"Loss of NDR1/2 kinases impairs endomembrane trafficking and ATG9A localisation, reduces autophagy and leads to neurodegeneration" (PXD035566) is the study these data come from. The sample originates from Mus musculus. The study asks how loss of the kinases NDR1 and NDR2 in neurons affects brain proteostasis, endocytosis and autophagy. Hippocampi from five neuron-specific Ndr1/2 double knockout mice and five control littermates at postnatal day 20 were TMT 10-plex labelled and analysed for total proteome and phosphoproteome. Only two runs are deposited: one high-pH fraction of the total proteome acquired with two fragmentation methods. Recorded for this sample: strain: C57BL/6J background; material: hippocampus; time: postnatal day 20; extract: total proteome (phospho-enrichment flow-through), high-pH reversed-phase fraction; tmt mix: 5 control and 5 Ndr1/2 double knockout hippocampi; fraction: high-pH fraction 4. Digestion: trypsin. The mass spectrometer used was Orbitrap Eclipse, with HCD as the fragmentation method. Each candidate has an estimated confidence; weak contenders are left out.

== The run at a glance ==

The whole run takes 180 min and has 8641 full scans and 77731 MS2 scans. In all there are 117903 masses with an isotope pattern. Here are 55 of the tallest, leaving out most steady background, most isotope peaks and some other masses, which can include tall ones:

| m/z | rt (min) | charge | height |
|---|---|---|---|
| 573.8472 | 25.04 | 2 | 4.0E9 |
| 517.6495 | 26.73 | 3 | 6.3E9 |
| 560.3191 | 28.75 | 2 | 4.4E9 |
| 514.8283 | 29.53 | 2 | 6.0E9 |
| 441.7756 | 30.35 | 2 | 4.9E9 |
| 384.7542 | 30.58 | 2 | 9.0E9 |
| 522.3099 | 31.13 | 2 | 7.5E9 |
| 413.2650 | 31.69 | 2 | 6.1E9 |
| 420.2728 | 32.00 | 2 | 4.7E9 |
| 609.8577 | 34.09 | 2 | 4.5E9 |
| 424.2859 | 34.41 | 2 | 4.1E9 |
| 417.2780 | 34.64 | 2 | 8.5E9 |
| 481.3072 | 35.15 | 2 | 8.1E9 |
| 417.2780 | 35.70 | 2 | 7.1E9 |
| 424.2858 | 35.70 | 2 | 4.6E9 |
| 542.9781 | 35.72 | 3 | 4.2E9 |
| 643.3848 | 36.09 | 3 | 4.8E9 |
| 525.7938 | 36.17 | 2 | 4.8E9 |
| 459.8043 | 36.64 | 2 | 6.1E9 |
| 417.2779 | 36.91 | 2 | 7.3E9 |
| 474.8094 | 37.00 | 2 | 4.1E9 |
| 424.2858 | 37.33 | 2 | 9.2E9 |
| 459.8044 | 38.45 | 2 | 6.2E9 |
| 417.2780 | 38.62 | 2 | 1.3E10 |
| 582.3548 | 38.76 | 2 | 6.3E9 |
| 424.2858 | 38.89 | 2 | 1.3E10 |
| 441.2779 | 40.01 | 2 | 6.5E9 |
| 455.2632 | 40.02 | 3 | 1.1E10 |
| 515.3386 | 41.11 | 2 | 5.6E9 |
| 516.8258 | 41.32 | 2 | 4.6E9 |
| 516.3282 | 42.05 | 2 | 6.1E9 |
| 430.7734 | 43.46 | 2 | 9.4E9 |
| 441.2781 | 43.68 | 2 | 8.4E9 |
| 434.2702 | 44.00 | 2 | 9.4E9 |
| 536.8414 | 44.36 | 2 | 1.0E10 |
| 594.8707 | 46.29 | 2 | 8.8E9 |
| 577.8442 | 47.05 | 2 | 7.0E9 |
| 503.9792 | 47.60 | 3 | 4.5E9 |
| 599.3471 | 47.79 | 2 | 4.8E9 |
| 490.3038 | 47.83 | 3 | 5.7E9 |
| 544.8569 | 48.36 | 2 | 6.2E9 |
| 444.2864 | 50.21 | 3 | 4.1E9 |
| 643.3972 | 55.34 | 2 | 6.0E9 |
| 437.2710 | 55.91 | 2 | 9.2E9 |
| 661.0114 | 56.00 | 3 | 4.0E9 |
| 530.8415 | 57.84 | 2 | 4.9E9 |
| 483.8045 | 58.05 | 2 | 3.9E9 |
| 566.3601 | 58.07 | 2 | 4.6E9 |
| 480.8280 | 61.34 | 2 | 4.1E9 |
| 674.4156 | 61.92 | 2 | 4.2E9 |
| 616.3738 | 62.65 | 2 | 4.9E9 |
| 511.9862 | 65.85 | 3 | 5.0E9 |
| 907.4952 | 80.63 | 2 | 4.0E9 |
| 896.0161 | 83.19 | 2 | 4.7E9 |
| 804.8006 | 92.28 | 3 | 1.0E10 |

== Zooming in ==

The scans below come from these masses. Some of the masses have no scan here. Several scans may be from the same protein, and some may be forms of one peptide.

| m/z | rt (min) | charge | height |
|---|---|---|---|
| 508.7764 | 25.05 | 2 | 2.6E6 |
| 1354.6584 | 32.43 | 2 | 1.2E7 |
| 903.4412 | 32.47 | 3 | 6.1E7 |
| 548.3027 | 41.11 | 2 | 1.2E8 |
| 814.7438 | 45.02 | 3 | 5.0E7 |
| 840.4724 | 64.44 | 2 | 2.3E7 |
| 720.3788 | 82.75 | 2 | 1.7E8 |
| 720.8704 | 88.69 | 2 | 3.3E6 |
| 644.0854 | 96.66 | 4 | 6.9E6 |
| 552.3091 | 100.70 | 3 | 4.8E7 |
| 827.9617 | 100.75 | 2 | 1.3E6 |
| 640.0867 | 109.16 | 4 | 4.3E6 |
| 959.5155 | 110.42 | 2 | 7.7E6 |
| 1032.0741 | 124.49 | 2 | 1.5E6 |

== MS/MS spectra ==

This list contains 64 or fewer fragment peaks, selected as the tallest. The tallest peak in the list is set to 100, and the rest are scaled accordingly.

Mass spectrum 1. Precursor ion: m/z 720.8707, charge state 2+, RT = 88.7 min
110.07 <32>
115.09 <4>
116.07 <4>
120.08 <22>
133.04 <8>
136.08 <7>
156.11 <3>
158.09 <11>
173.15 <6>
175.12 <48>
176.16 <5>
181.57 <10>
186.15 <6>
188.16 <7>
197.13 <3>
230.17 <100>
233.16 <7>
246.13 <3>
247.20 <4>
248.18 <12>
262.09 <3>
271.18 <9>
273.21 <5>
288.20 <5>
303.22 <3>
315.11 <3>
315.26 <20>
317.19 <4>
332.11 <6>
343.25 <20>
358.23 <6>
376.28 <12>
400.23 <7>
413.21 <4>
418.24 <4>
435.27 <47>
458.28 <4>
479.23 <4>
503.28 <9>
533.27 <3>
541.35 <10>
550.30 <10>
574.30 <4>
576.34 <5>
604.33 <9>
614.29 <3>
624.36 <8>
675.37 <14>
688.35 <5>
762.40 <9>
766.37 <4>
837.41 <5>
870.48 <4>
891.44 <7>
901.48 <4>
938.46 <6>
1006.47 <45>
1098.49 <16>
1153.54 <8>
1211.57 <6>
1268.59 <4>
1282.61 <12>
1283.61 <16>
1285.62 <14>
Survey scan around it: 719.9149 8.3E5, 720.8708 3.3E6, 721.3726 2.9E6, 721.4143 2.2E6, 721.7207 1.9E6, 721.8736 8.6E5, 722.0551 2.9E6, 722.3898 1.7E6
Peak assignments: 230.17 intact tag, 175.12 y1, 435.27 y3, 1006.47 b7, 120.08 immonium F, 315.26 a1, 343.25 b1, 1098.49 y9, 675.37 b4, 158.09 y1-NH3, 550.30 y4, 503.28 b2, 271.18 y2-NH3, 762.40 b5, 604.33 b3, 133.04 immonium C(cam), 1153.54 b8, 891.44 b6, 938.46 y8, 332.11 int. SEN(deam), 837.41 y7, 288.20 y2, 576.34 a3, 418.24 y3-NH3, 766.37 y6, 262.09 int. C(cam)T, 533.27 y4-NH3
Candidates, best first:
- (tmt)-IC(cam)TASEN(deam)FLR (near certain, 99%)
Source protein: Neuronal membrane glycoprotein M6-a (Gpm6a, P35802)

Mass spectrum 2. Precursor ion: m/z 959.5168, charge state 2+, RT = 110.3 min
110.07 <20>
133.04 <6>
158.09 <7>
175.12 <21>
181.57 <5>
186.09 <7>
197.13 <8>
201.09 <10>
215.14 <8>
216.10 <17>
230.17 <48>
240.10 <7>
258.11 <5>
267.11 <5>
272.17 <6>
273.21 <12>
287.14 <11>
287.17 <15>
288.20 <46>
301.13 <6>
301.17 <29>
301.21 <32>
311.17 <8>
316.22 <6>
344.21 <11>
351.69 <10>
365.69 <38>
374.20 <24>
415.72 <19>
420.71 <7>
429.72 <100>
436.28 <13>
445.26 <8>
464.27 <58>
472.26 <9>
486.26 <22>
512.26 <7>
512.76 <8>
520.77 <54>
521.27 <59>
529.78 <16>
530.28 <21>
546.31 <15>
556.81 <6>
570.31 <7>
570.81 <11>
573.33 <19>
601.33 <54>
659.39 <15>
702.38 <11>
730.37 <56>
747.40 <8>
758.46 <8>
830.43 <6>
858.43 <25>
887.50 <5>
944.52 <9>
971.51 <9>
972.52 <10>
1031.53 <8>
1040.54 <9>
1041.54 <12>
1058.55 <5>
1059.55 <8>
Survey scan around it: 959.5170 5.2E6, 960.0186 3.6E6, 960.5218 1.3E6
Peak assignments: 230.17 intact tag, 288.20 y2, 175.12 y1, 546.31 b3, 659.39 b4, 344.21 b1, 944.52 b7, 1031.53 y9, 445.26 b2, 758.46 b5, 158.09 y1-NH3, 133.04 immonium C(cam), 316.22 a1, 887.50 b6
Candidates, best first:
- (tmt)-NTTLVEGANLC(cam)LDLR (very likely, 90%)
Source protein: Neuronal membrane glycoprotein M6-a (Gpm6a, P35802)

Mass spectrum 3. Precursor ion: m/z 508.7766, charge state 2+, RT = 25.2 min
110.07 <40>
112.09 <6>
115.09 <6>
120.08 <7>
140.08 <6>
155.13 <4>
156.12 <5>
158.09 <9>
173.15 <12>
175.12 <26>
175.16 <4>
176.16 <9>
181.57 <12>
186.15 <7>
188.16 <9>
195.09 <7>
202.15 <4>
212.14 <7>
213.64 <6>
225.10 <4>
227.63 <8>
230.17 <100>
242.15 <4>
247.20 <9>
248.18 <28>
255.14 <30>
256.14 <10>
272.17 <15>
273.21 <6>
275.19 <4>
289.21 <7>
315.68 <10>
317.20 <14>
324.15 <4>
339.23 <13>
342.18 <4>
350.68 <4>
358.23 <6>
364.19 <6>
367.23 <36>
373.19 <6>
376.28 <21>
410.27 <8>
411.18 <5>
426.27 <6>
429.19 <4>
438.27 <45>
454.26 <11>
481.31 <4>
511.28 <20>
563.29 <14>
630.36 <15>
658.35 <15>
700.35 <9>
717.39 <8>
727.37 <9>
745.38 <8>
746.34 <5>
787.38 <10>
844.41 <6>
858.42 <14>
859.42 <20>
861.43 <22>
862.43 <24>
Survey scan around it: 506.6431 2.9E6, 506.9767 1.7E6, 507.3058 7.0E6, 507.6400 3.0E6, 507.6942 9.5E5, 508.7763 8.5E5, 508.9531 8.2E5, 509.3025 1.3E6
Peak assignments: 230.17 intact tag, 110.07 immonium H, 255.14 y2-NH3, 175.12 y1, 511.28 b3, 658.35 b4, 630.36 a4, 272.17 y2, 317.20 b1, 563.29 y5, 454.26 b2, 727.37 b5-H2O, 700.35 y6, 158.09 y1-NH3, 717.39 a5, 745.38 b5, 289.21 a1, 120.08 immonium F, 426.27 a2, 112.09 immonium R-NH3, 364.19 b5-H2O++, 373.19 b5++, 429.19 int. HGFS, 342.18 y3-NH3, 350.68 y6++
Candidates, best first:
- (tmt)-SHGFSPR (near certain, 99%)
Source protein: Tyrosine-protein phosphatase non-receptor type substrate 1 (Sirpa, P97797) (or a close relative)

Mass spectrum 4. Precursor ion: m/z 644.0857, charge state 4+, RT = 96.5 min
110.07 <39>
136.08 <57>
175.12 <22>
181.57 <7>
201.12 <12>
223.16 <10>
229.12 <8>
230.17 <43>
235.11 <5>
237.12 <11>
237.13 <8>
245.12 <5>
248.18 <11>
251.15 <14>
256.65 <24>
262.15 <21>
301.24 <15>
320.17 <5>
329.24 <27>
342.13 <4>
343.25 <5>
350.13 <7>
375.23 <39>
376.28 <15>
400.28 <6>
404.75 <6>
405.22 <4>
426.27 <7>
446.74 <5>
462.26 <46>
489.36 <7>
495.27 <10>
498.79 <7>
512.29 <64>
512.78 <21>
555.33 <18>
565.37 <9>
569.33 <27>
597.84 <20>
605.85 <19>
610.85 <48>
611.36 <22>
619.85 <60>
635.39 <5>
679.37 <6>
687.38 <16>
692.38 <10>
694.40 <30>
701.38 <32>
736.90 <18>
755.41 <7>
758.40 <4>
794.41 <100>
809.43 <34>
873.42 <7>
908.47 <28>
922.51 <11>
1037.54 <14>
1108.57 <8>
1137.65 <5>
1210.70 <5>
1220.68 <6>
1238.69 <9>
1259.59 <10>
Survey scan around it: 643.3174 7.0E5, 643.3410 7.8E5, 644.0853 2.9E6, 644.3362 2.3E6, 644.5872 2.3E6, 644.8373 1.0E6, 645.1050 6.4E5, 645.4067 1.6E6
Peak assignments: 794.41 b12++, 512.29 y4, 619.85 b9++, 136.08 immonium Y, 610.85 b9-H2O++, 462.26 b6++, 230.17 intact tag, 375.23 y3, 110.07 immonium H, 809.43 y7-CH4SO, 701.38 b10++, 694.40 y6-CH4SO, 908.47 b14++, 329.24 b1, 569.33 b8++, 256.65 y4++, 611.36 y5, 175.12 y1, 512.78 b7++, 262.15 y2, 736.90 b11++, 301.24 a1, 251.15 int. HL, 1037.54 y9-CH4SO, 201.12 int. LS, 922.51 y8-CH4SO, 223.16 int. HL-CO, 692.38 b10-H2O++, 495.27 y4-NH3, 565.37 b3-NH3, 1238.69 b9, 237.13 int. VH, 1108.57 y10-CH4SO, 229.12 int. DL, 350.13 int. YAD, 873.42 y7, 404.75 b5++, 1220.68 b9-H2O, 1137.65 b8, 245.12 y2-NH3, 235.11 int. YA, 1210.70 a9, 342.13 int. PED, 758.40 y6
Candidates, best first:
- (tmt)-VPRPEDTLTYADLDM(ox)VHLSR (near certain, 99%)
Source protein: Tyrosine-protein phosphatase non-receptor type substrate 1 (Sirpa, P97797)

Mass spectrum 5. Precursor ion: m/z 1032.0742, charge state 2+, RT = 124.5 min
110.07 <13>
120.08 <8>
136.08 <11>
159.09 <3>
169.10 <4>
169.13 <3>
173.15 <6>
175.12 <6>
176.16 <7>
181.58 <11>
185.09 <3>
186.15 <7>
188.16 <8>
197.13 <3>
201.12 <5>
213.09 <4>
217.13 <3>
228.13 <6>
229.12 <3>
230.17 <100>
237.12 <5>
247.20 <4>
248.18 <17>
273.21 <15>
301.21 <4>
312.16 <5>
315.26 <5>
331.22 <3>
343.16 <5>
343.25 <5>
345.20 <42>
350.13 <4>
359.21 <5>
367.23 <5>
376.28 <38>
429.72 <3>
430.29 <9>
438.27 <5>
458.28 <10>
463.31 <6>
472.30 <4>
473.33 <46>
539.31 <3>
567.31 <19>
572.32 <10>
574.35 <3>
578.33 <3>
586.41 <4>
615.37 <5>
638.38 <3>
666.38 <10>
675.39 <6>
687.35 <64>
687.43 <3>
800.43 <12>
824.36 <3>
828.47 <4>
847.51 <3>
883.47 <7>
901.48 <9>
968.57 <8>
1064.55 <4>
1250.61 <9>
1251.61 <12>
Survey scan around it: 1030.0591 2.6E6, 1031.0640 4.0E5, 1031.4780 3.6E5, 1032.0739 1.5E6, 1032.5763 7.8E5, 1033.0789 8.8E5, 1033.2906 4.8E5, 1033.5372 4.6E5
Peak assignments: 230.17 intact tag, 687.35 b4, 473.33 y2, 345.20 b1, 376.28 y1, 800.43 b5, 1251.61 b9 M+1, 136.08 immonium Y, 572.32 b3, 458.28 b2, 430.29 a2, 901.48 b6, 1250.61 b9, 883.47 b6-H2O, 228.13 int. IN, 343.16 int. IND, 201.12 int. DI-CO, 586.41 y3, 1064.55 b7, 350.13 int. YAD, 229.12 int. DI
Candidates, best first:
- (tmt)-DINDITYADLNLPK(tmt) (near certain, 99%)
Source protein: Tyrosine-protein phosphatase non-receptor type substrate 1 (Sirpa, P97797)

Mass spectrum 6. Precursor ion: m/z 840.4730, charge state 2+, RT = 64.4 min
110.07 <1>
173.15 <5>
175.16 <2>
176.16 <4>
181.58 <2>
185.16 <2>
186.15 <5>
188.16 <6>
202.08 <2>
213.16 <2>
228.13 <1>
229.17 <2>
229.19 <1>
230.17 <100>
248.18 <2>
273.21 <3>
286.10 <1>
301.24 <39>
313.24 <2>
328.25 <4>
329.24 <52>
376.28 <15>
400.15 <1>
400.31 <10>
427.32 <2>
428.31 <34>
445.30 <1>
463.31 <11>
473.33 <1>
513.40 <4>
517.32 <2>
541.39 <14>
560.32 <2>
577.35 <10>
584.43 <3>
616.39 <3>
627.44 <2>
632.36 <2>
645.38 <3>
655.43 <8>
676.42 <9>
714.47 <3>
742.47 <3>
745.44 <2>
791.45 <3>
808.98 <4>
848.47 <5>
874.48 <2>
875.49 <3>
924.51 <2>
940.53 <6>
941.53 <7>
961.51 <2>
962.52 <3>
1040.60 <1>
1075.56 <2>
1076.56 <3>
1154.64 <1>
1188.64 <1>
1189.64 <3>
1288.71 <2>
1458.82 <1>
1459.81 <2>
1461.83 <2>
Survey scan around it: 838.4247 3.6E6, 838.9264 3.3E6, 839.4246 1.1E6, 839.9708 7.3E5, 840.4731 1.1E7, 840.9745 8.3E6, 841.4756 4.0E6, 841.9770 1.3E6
Peak assignments: 230.17 intact tag, 329.24 b1, 301.24 a1, 428.31 b2, 376.28 y1, 541.39 b3, 463.31 y2, 577.35 y3, 400.31 a2, 676.42 y4, 655.43 b4, 941.53 b7-CH4SO M+1, 940.53 b7-CH4SO, 513.40 a3, 714.47 a5, 742.47 b5, 791.45 y5, 627.44 a4, 874.48 y6-CH4SO, 185.16 int. VL-CO, 961.51 y7-CH4SO, 202.08 int. NS, 560.32 y3-NH3, 213.16 int. VL, 1075.56 y8-CH4SO, 228.13 int. LN, 1188.64 y9-CH4SO, 445.30 y2-H2O
Candidates, best first:
- (tmt)-VVLNSM(ox)DVNSK(tmt) (near certain, 99%)
Source protein: Tyrosine-protein phosphatase non-receptor type substrate 1 (Sirpa, P97797)

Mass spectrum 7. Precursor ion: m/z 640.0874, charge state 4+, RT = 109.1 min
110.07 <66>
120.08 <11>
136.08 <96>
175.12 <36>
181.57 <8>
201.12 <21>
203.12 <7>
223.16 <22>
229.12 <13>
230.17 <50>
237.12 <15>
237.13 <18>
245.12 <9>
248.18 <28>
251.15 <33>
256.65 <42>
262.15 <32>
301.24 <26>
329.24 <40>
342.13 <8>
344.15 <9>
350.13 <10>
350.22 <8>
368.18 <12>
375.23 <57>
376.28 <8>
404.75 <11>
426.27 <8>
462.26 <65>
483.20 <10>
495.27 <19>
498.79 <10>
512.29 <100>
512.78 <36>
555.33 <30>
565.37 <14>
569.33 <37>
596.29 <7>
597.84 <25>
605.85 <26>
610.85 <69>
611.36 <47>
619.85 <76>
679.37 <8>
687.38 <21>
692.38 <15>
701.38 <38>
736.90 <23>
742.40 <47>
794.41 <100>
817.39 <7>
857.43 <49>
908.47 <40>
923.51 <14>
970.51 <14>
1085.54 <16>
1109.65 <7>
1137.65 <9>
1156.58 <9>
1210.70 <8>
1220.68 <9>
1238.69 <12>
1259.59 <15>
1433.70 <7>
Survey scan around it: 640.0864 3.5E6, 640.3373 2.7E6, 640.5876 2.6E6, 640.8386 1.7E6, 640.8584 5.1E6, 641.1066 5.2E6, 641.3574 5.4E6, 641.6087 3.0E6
Relative to scan 4, the neutral mass is about 15.99 Da lighter. Recurring here: that scan's b12++, b14++, y1, y2, y3, y4, y4++ and y5. Moved by the same mass: that scan's y6 to 742.40, y7 to 857.43.
Peak assignments: 794.41 b12++, 512.29 y4, 136.08 immonium Y, 619.85 b9++, 610.85 b9-H2O++, 110.07 immonium H, 462.26 b6++, 375.23 y3, 230.17 intact tag, 857.43 y7, 742.40 y6, 611.36 y5, 256.65 y4++, 329.24 b1, 908.47 b14++, 701.38 b10++, 569.33 b8++, 175.12 y1, 512.78 b7++, 251.15 int. HL, 262.15 y2, 301.24 a1, 736.90 b11++, 223.16 int. HL-CO, 201.12 int. LS, 495.27 y4-NH3, 237.13 int. VH, 1085.54 y9, 692.38 b10-H2O++, 923.51 b6, 970.51 y8, 565.37 b3-NH3, 229.12 int. DL, 368.18 int. MVH, 1238.69 b9, 404.75 b5++, 350.13 int. YAD, 483.20 int. DMVH, 1220.68 b9-H2O, 1156.58 y10, 245.12 y2-NH3, 344.15 int. DLD, 1137.65 b8, 342.13 int. PED, 350.22 int. VHL, 1210.70 a9, 1109.65 a8
Candidates, best first:
- (tmt)-VPRPEDTLTYADLDMVHLSR (near certain, 99%)
Source protein: Tyrosine-protein phosphatase non-receptor type substrate 1 (Sirpa, P97797)

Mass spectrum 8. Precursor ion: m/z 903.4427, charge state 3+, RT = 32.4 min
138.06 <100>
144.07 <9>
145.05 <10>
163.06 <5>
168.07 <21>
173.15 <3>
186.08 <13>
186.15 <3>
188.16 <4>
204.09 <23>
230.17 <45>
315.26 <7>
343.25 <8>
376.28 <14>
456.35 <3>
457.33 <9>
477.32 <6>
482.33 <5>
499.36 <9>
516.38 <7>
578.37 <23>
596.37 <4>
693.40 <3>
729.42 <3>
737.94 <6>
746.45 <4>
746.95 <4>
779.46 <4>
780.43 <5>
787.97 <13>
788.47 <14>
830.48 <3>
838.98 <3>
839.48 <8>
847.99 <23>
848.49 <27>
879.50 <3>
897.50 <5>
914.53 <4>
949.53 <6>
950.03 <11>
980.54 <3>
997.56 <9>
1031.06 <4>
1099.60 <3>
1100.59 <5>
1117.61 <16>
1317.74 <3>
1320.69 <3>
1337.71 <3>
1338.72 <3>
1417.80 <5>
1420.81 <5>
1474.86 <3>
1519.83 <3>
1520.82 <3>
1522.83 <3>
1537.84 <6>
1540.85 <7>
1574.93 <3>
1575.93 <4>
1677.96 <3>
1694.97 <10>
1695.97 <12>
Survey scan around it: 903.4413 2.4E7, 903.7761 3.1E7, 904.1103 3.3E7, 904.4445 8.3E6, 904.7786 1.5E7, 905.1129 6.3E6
Peak assignments: 138.06 HexNAc fragment, 230.17 intact tag, 848.49 Y1++ M+1, 204.09 HexNAc, 578.37 y3, 847.99 Y1++, 168.07 HexNAc-2H2O, 376.28 y1, 186.08 HexNAc-H2O, 1695.97 Y1 M+1, 950.03 Y2++ M+1, 1694.97 Y1, 499.36 b2, 997.56 b7-H2O, 144.07 HexNAc fragment, 343.25 b1, 315.26 a1, 949.53 Y2++, 477.32 y2, 482.33 b2-NH3, 897.50 b6-NH3, 780.43 y5, 746.95 Y0++ M+1, 746.45 Y0++, 596.37 b3-NH3, 914.53 b6, 879.50 y6, 1099.60 b8-NH3, 693.40 y4
Candidates, best first:
- (tmt)-IRN(HexNAc2Hex5)VSDTTK(tmt) (very likely, 90%)
Source protein: Tyrosine-protein phosphatase non-receptor type substrate 1 (Sirpa, P97797)

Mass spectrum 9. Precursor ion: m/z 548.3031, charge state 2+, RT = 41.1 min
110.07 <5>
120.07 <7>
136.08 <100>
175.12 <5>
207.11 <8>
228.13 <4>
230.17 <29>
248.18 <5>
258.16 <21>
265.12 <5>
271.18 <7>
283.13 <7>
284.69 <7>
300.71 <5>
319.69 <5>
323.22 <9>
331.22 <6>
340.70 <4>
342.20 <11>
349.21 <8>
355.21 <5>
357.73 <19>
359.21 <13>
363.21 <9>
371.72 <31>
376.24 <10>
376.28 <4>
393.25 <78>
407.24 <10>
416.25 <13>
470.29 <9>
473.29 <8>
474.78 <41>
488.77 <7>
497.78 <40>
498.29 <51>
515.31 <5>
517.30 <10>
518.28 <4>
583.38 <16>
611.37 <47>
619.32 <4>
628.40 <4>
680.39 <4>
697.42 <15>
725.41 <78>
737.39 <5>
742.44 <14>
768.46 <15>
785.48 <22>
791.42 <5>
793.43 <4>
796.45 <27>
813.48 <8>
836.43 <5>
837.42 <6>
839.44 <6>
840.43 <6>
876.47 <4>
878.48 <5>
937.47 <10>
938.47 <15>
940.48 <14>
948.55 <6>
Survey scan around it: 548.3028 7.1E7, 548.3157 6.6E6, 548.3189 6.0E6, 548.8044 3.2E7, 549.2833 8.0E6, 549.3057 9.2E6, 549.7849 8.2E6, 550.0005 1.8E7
Peak assignments: 136.08 immonium Y, 725.41 b4-NH3, 498.29 b2-NH3, 611.37 b3-NH3, 371.72 b4++, 230.17 intact tag, 796.45 b5-NH3, 785.48 a5, 742.44 b4, 359.21 b1, 407.24 b5++, 363.21 b4-NH3++, 813.48 b5, 283.13 y2, 120.07 y1, 488.77 b6++, 331.22 a1, 737.39 y6, 515.31 b2, 265.12 y2-H2O, 228.13 int. LN, 628.40 b3
Candidates, best first:
- (tmt)-ERLNAYT (very likely, 95%)
Source protein: Neuronal membrane glycoprotein M6-a (Gpm6a, P35802)

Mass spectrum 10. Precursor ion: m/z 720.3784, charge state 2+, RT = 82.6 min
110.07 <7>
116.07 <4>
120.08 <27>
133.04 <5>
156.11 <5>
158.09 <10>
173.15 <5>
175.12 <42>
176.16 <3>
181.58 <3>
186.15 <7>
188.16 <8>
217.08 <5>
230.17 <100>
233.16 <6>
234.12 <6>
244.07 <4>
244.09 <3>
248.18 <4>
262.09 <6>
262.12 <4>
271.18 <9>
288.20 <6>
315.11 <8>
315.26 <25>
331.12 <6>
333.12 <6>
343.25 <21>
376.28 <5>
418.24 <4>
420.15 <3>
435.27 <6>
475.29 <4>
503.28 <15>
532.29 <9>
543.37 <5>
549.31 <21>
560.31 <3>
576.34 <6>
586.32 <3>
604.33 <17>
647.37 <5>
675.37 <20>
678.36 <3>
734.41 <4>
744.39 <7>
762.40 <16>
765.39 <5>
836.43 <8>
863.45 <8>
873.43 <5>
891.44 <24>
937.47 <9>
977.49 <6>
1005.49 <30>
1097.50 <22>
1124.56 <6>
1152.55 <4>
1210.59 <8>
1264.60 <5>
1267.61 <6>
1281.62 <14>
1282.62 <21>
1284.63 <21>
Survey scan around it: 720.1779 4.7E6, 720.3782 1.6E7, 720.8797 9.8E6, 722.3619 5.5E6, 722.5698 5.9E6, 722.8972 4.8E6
Relative to scan 1, the neutral mass is about 0.98 Da lighter. Shared peaks include scan 1's b2, b3, b4, b5, b6, y1, y2 and y3. Moved by the same mass: that scan's b7 to 1005.49, b8 to 1152.55, y4 to 549.31, y6 to 765.39, y7 to 836.43.
Peak assignments: 230.17 intact tag, 175.12 y1, 1005.49 b7, 120.08 immonium F, 315.26 a1, 891.44 b6, 1097.50 y9, 549.31 y4, 343.25 b1, 675.37 b4, 604.33 b3, 762.40 b5, 503.28 b2, 158.09 y1-NH3, 271.18 y2-NH3, 937.47 y8, 532.29 y4-NH3, 863.45 a6, 315.11 int. C(cam)TA-H2O, 836.43 y7, 744.39 b5-H2O, 576.34 a3, 435.27 y3, 977.49 a7, 262.09 int. C(cam)T, 1124.56 a8, 234.12 int. NF-CO, 288.20 y2, 331.12 int. SEN, 333.12 int. C(cam)TA, 765.39 y6, 133.04 immonium C(cam), 217.08 int. SE, 647.37 a4, 873.43 b6-H2O, 475.29 a2, 418.24 y3-NH3, 734.41 a5, 262.12 int. NF, 244.07 int. C(cam)T-H2O, 1152.55 b8, 586.32 b3-H2O, 420.15 int. C(cam)TAS, 678.36 y5, 244.09 int. EN
Candidates, best first:
- (tmt)-IC(cam)TASENFLR (near certain, 99%)
Source protein: Neuronal membrane glycoprotein M6-a (Gpm6a, P35802)

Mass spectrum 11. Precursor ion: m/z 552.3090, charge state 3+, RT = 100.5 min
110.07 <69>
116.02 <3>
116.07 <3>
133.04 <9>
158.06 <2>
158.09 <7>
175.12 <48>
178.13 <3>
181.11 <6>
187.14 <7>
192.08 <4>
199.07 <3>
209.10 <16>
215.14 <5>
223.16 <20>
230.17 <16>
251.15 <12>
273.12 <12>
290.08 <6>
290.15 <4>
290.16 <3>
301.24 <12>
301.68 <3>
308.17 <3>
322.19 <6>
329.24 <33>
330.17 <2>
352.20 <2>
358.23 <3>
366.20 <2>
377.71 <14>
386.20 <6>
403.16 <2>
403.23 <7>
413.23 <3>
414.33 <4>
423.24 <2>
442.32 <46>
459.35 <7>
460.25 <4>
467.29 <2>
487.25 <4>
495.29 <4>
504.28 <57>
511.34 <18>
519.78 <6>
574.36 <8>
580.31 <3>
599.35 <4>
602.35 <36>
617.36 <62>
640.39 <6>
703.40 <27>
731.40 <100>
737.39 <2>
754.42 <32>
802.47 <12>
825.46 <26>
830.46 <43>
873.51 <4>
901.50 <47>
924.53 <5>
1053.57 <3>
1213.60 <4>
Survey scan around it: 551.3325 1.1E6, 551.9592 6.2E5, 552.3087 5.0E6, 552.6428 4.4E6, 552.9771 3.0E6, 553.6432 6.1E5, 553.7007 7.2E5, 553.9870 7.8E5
Peak assignments: 731.40 b4, 110.07 immonium H, 617.36 y5, 504.28 y4, 175.12 y1, 901.50 b6, 442.32 b2, 830.46 b5, 602.35 b3, 329.24 b1, 754.42 y6, 703.40 a4, 825.46 y7, 223.16 int. HI-CO, 209.10 int. AH, 230.17 intact tag, 377.71 y6++, 273.12 y2-NH3, 251.15 int. HI, 802.47 a5, 301.24 a1, 133.04 immonium C(cam), 574.36 a3, 403.23 y3, 158.09 y1-NH3, 187.14 int. IT-CO, 519.78 b7++, 290.08 int. C(cam)E, 181.11 int. AH-CO, 322.19 int. AHI, 386.20 y3-NH3, 924.53 y8, 215.14 int. IT, 873.51 a6, 1213.60 y10, 414.33 a2, 487.25 y4-NH3, 290.15 y2, 599.35 y5-H2O, 1053.57 y9, 308.17 int. VAH, 413.23 y7++, 330.17 int. TLD, 352.20 int. HIT, 403.16 int. IC(cam)E, 737.39 y6-NH3, 423.24 int. AHIT
Candidates, best first:
- (tmt)-VIC(cam)EVAHITLDR (near certain, 99%)
Source protein: Tyrosine-protein phosphatase non-receptor type substrate 1 (Sirpa, P97797)

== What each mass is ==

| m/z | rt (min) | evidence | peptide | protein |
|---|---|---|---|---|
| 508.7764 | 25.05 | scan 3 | (tmt)-SHGFSPR | Sirpa (or a close relative) |
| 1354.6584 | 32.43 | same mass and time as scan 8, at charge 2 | (tmt)-IRN(HexNAc2Hex5)VSDTTK(tmt) | Sirpa |
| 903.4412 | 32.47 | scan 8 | (tmt)-IRN(HexNAc2Hex5)VSDTTK(tmt) | Sirpa |
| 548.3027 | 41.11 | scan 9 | (tmt)-ERLNAYT | Gpm6a |
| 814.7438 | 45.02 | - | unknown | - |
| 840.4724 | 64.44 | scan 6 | (tmt)-VVLNSM(ox)DVNSK(tmt) | Sirpa |
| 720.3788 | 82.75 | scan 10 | (tmt)-IC(cam)TASENFLR | Gpm6a |
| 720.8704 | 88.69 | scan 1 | (tmt)-IC(cam)TASEN(deam)FLR | Gpm6a |
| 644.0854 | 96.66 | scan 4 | (tmt)-VPRPEDTLTYADLDM(ox)VHLSR | Sirpa |
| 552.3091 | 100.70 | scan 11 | (tmt)-VIC(cam)EVAHITLDR | Sirpa |
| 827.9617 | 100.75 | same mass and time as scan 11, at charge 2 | (tmt)-VIC(cam)EVAHITLDR | Sirpa |
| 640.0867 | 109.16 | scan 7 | (tmt)-VPRPEDTLTYADLDMVHLSR | Sirpa |
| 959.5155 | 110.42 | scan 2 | (tmt)-NTTLVEGANLC(cam)LDLR | Gpm6a |
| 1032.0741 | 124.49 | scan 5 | (tmt)-DINDITYADLNLPK(tmt) | Sirpa |

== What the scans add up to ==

- Scans 1, 2, 9 and 10: 3 peptides of Neuronal membrane glycoprotein M6-a (Gpm6a, P35802). These scans cover residues 164-178, 191-200 and 272-278 of its 278 residues.
- Scans 3, 4, 5, 6, 7, 8 and 11: 6 peptides of Tyrosine-protein phosphatase non-receptor type substrate 1 (Sirpa, P97797). These scans cover residues 90-98, 173-179, 216-238, 434-447 and 472-491 of its 513 residues. 1 of the peptides could also come from a close relative.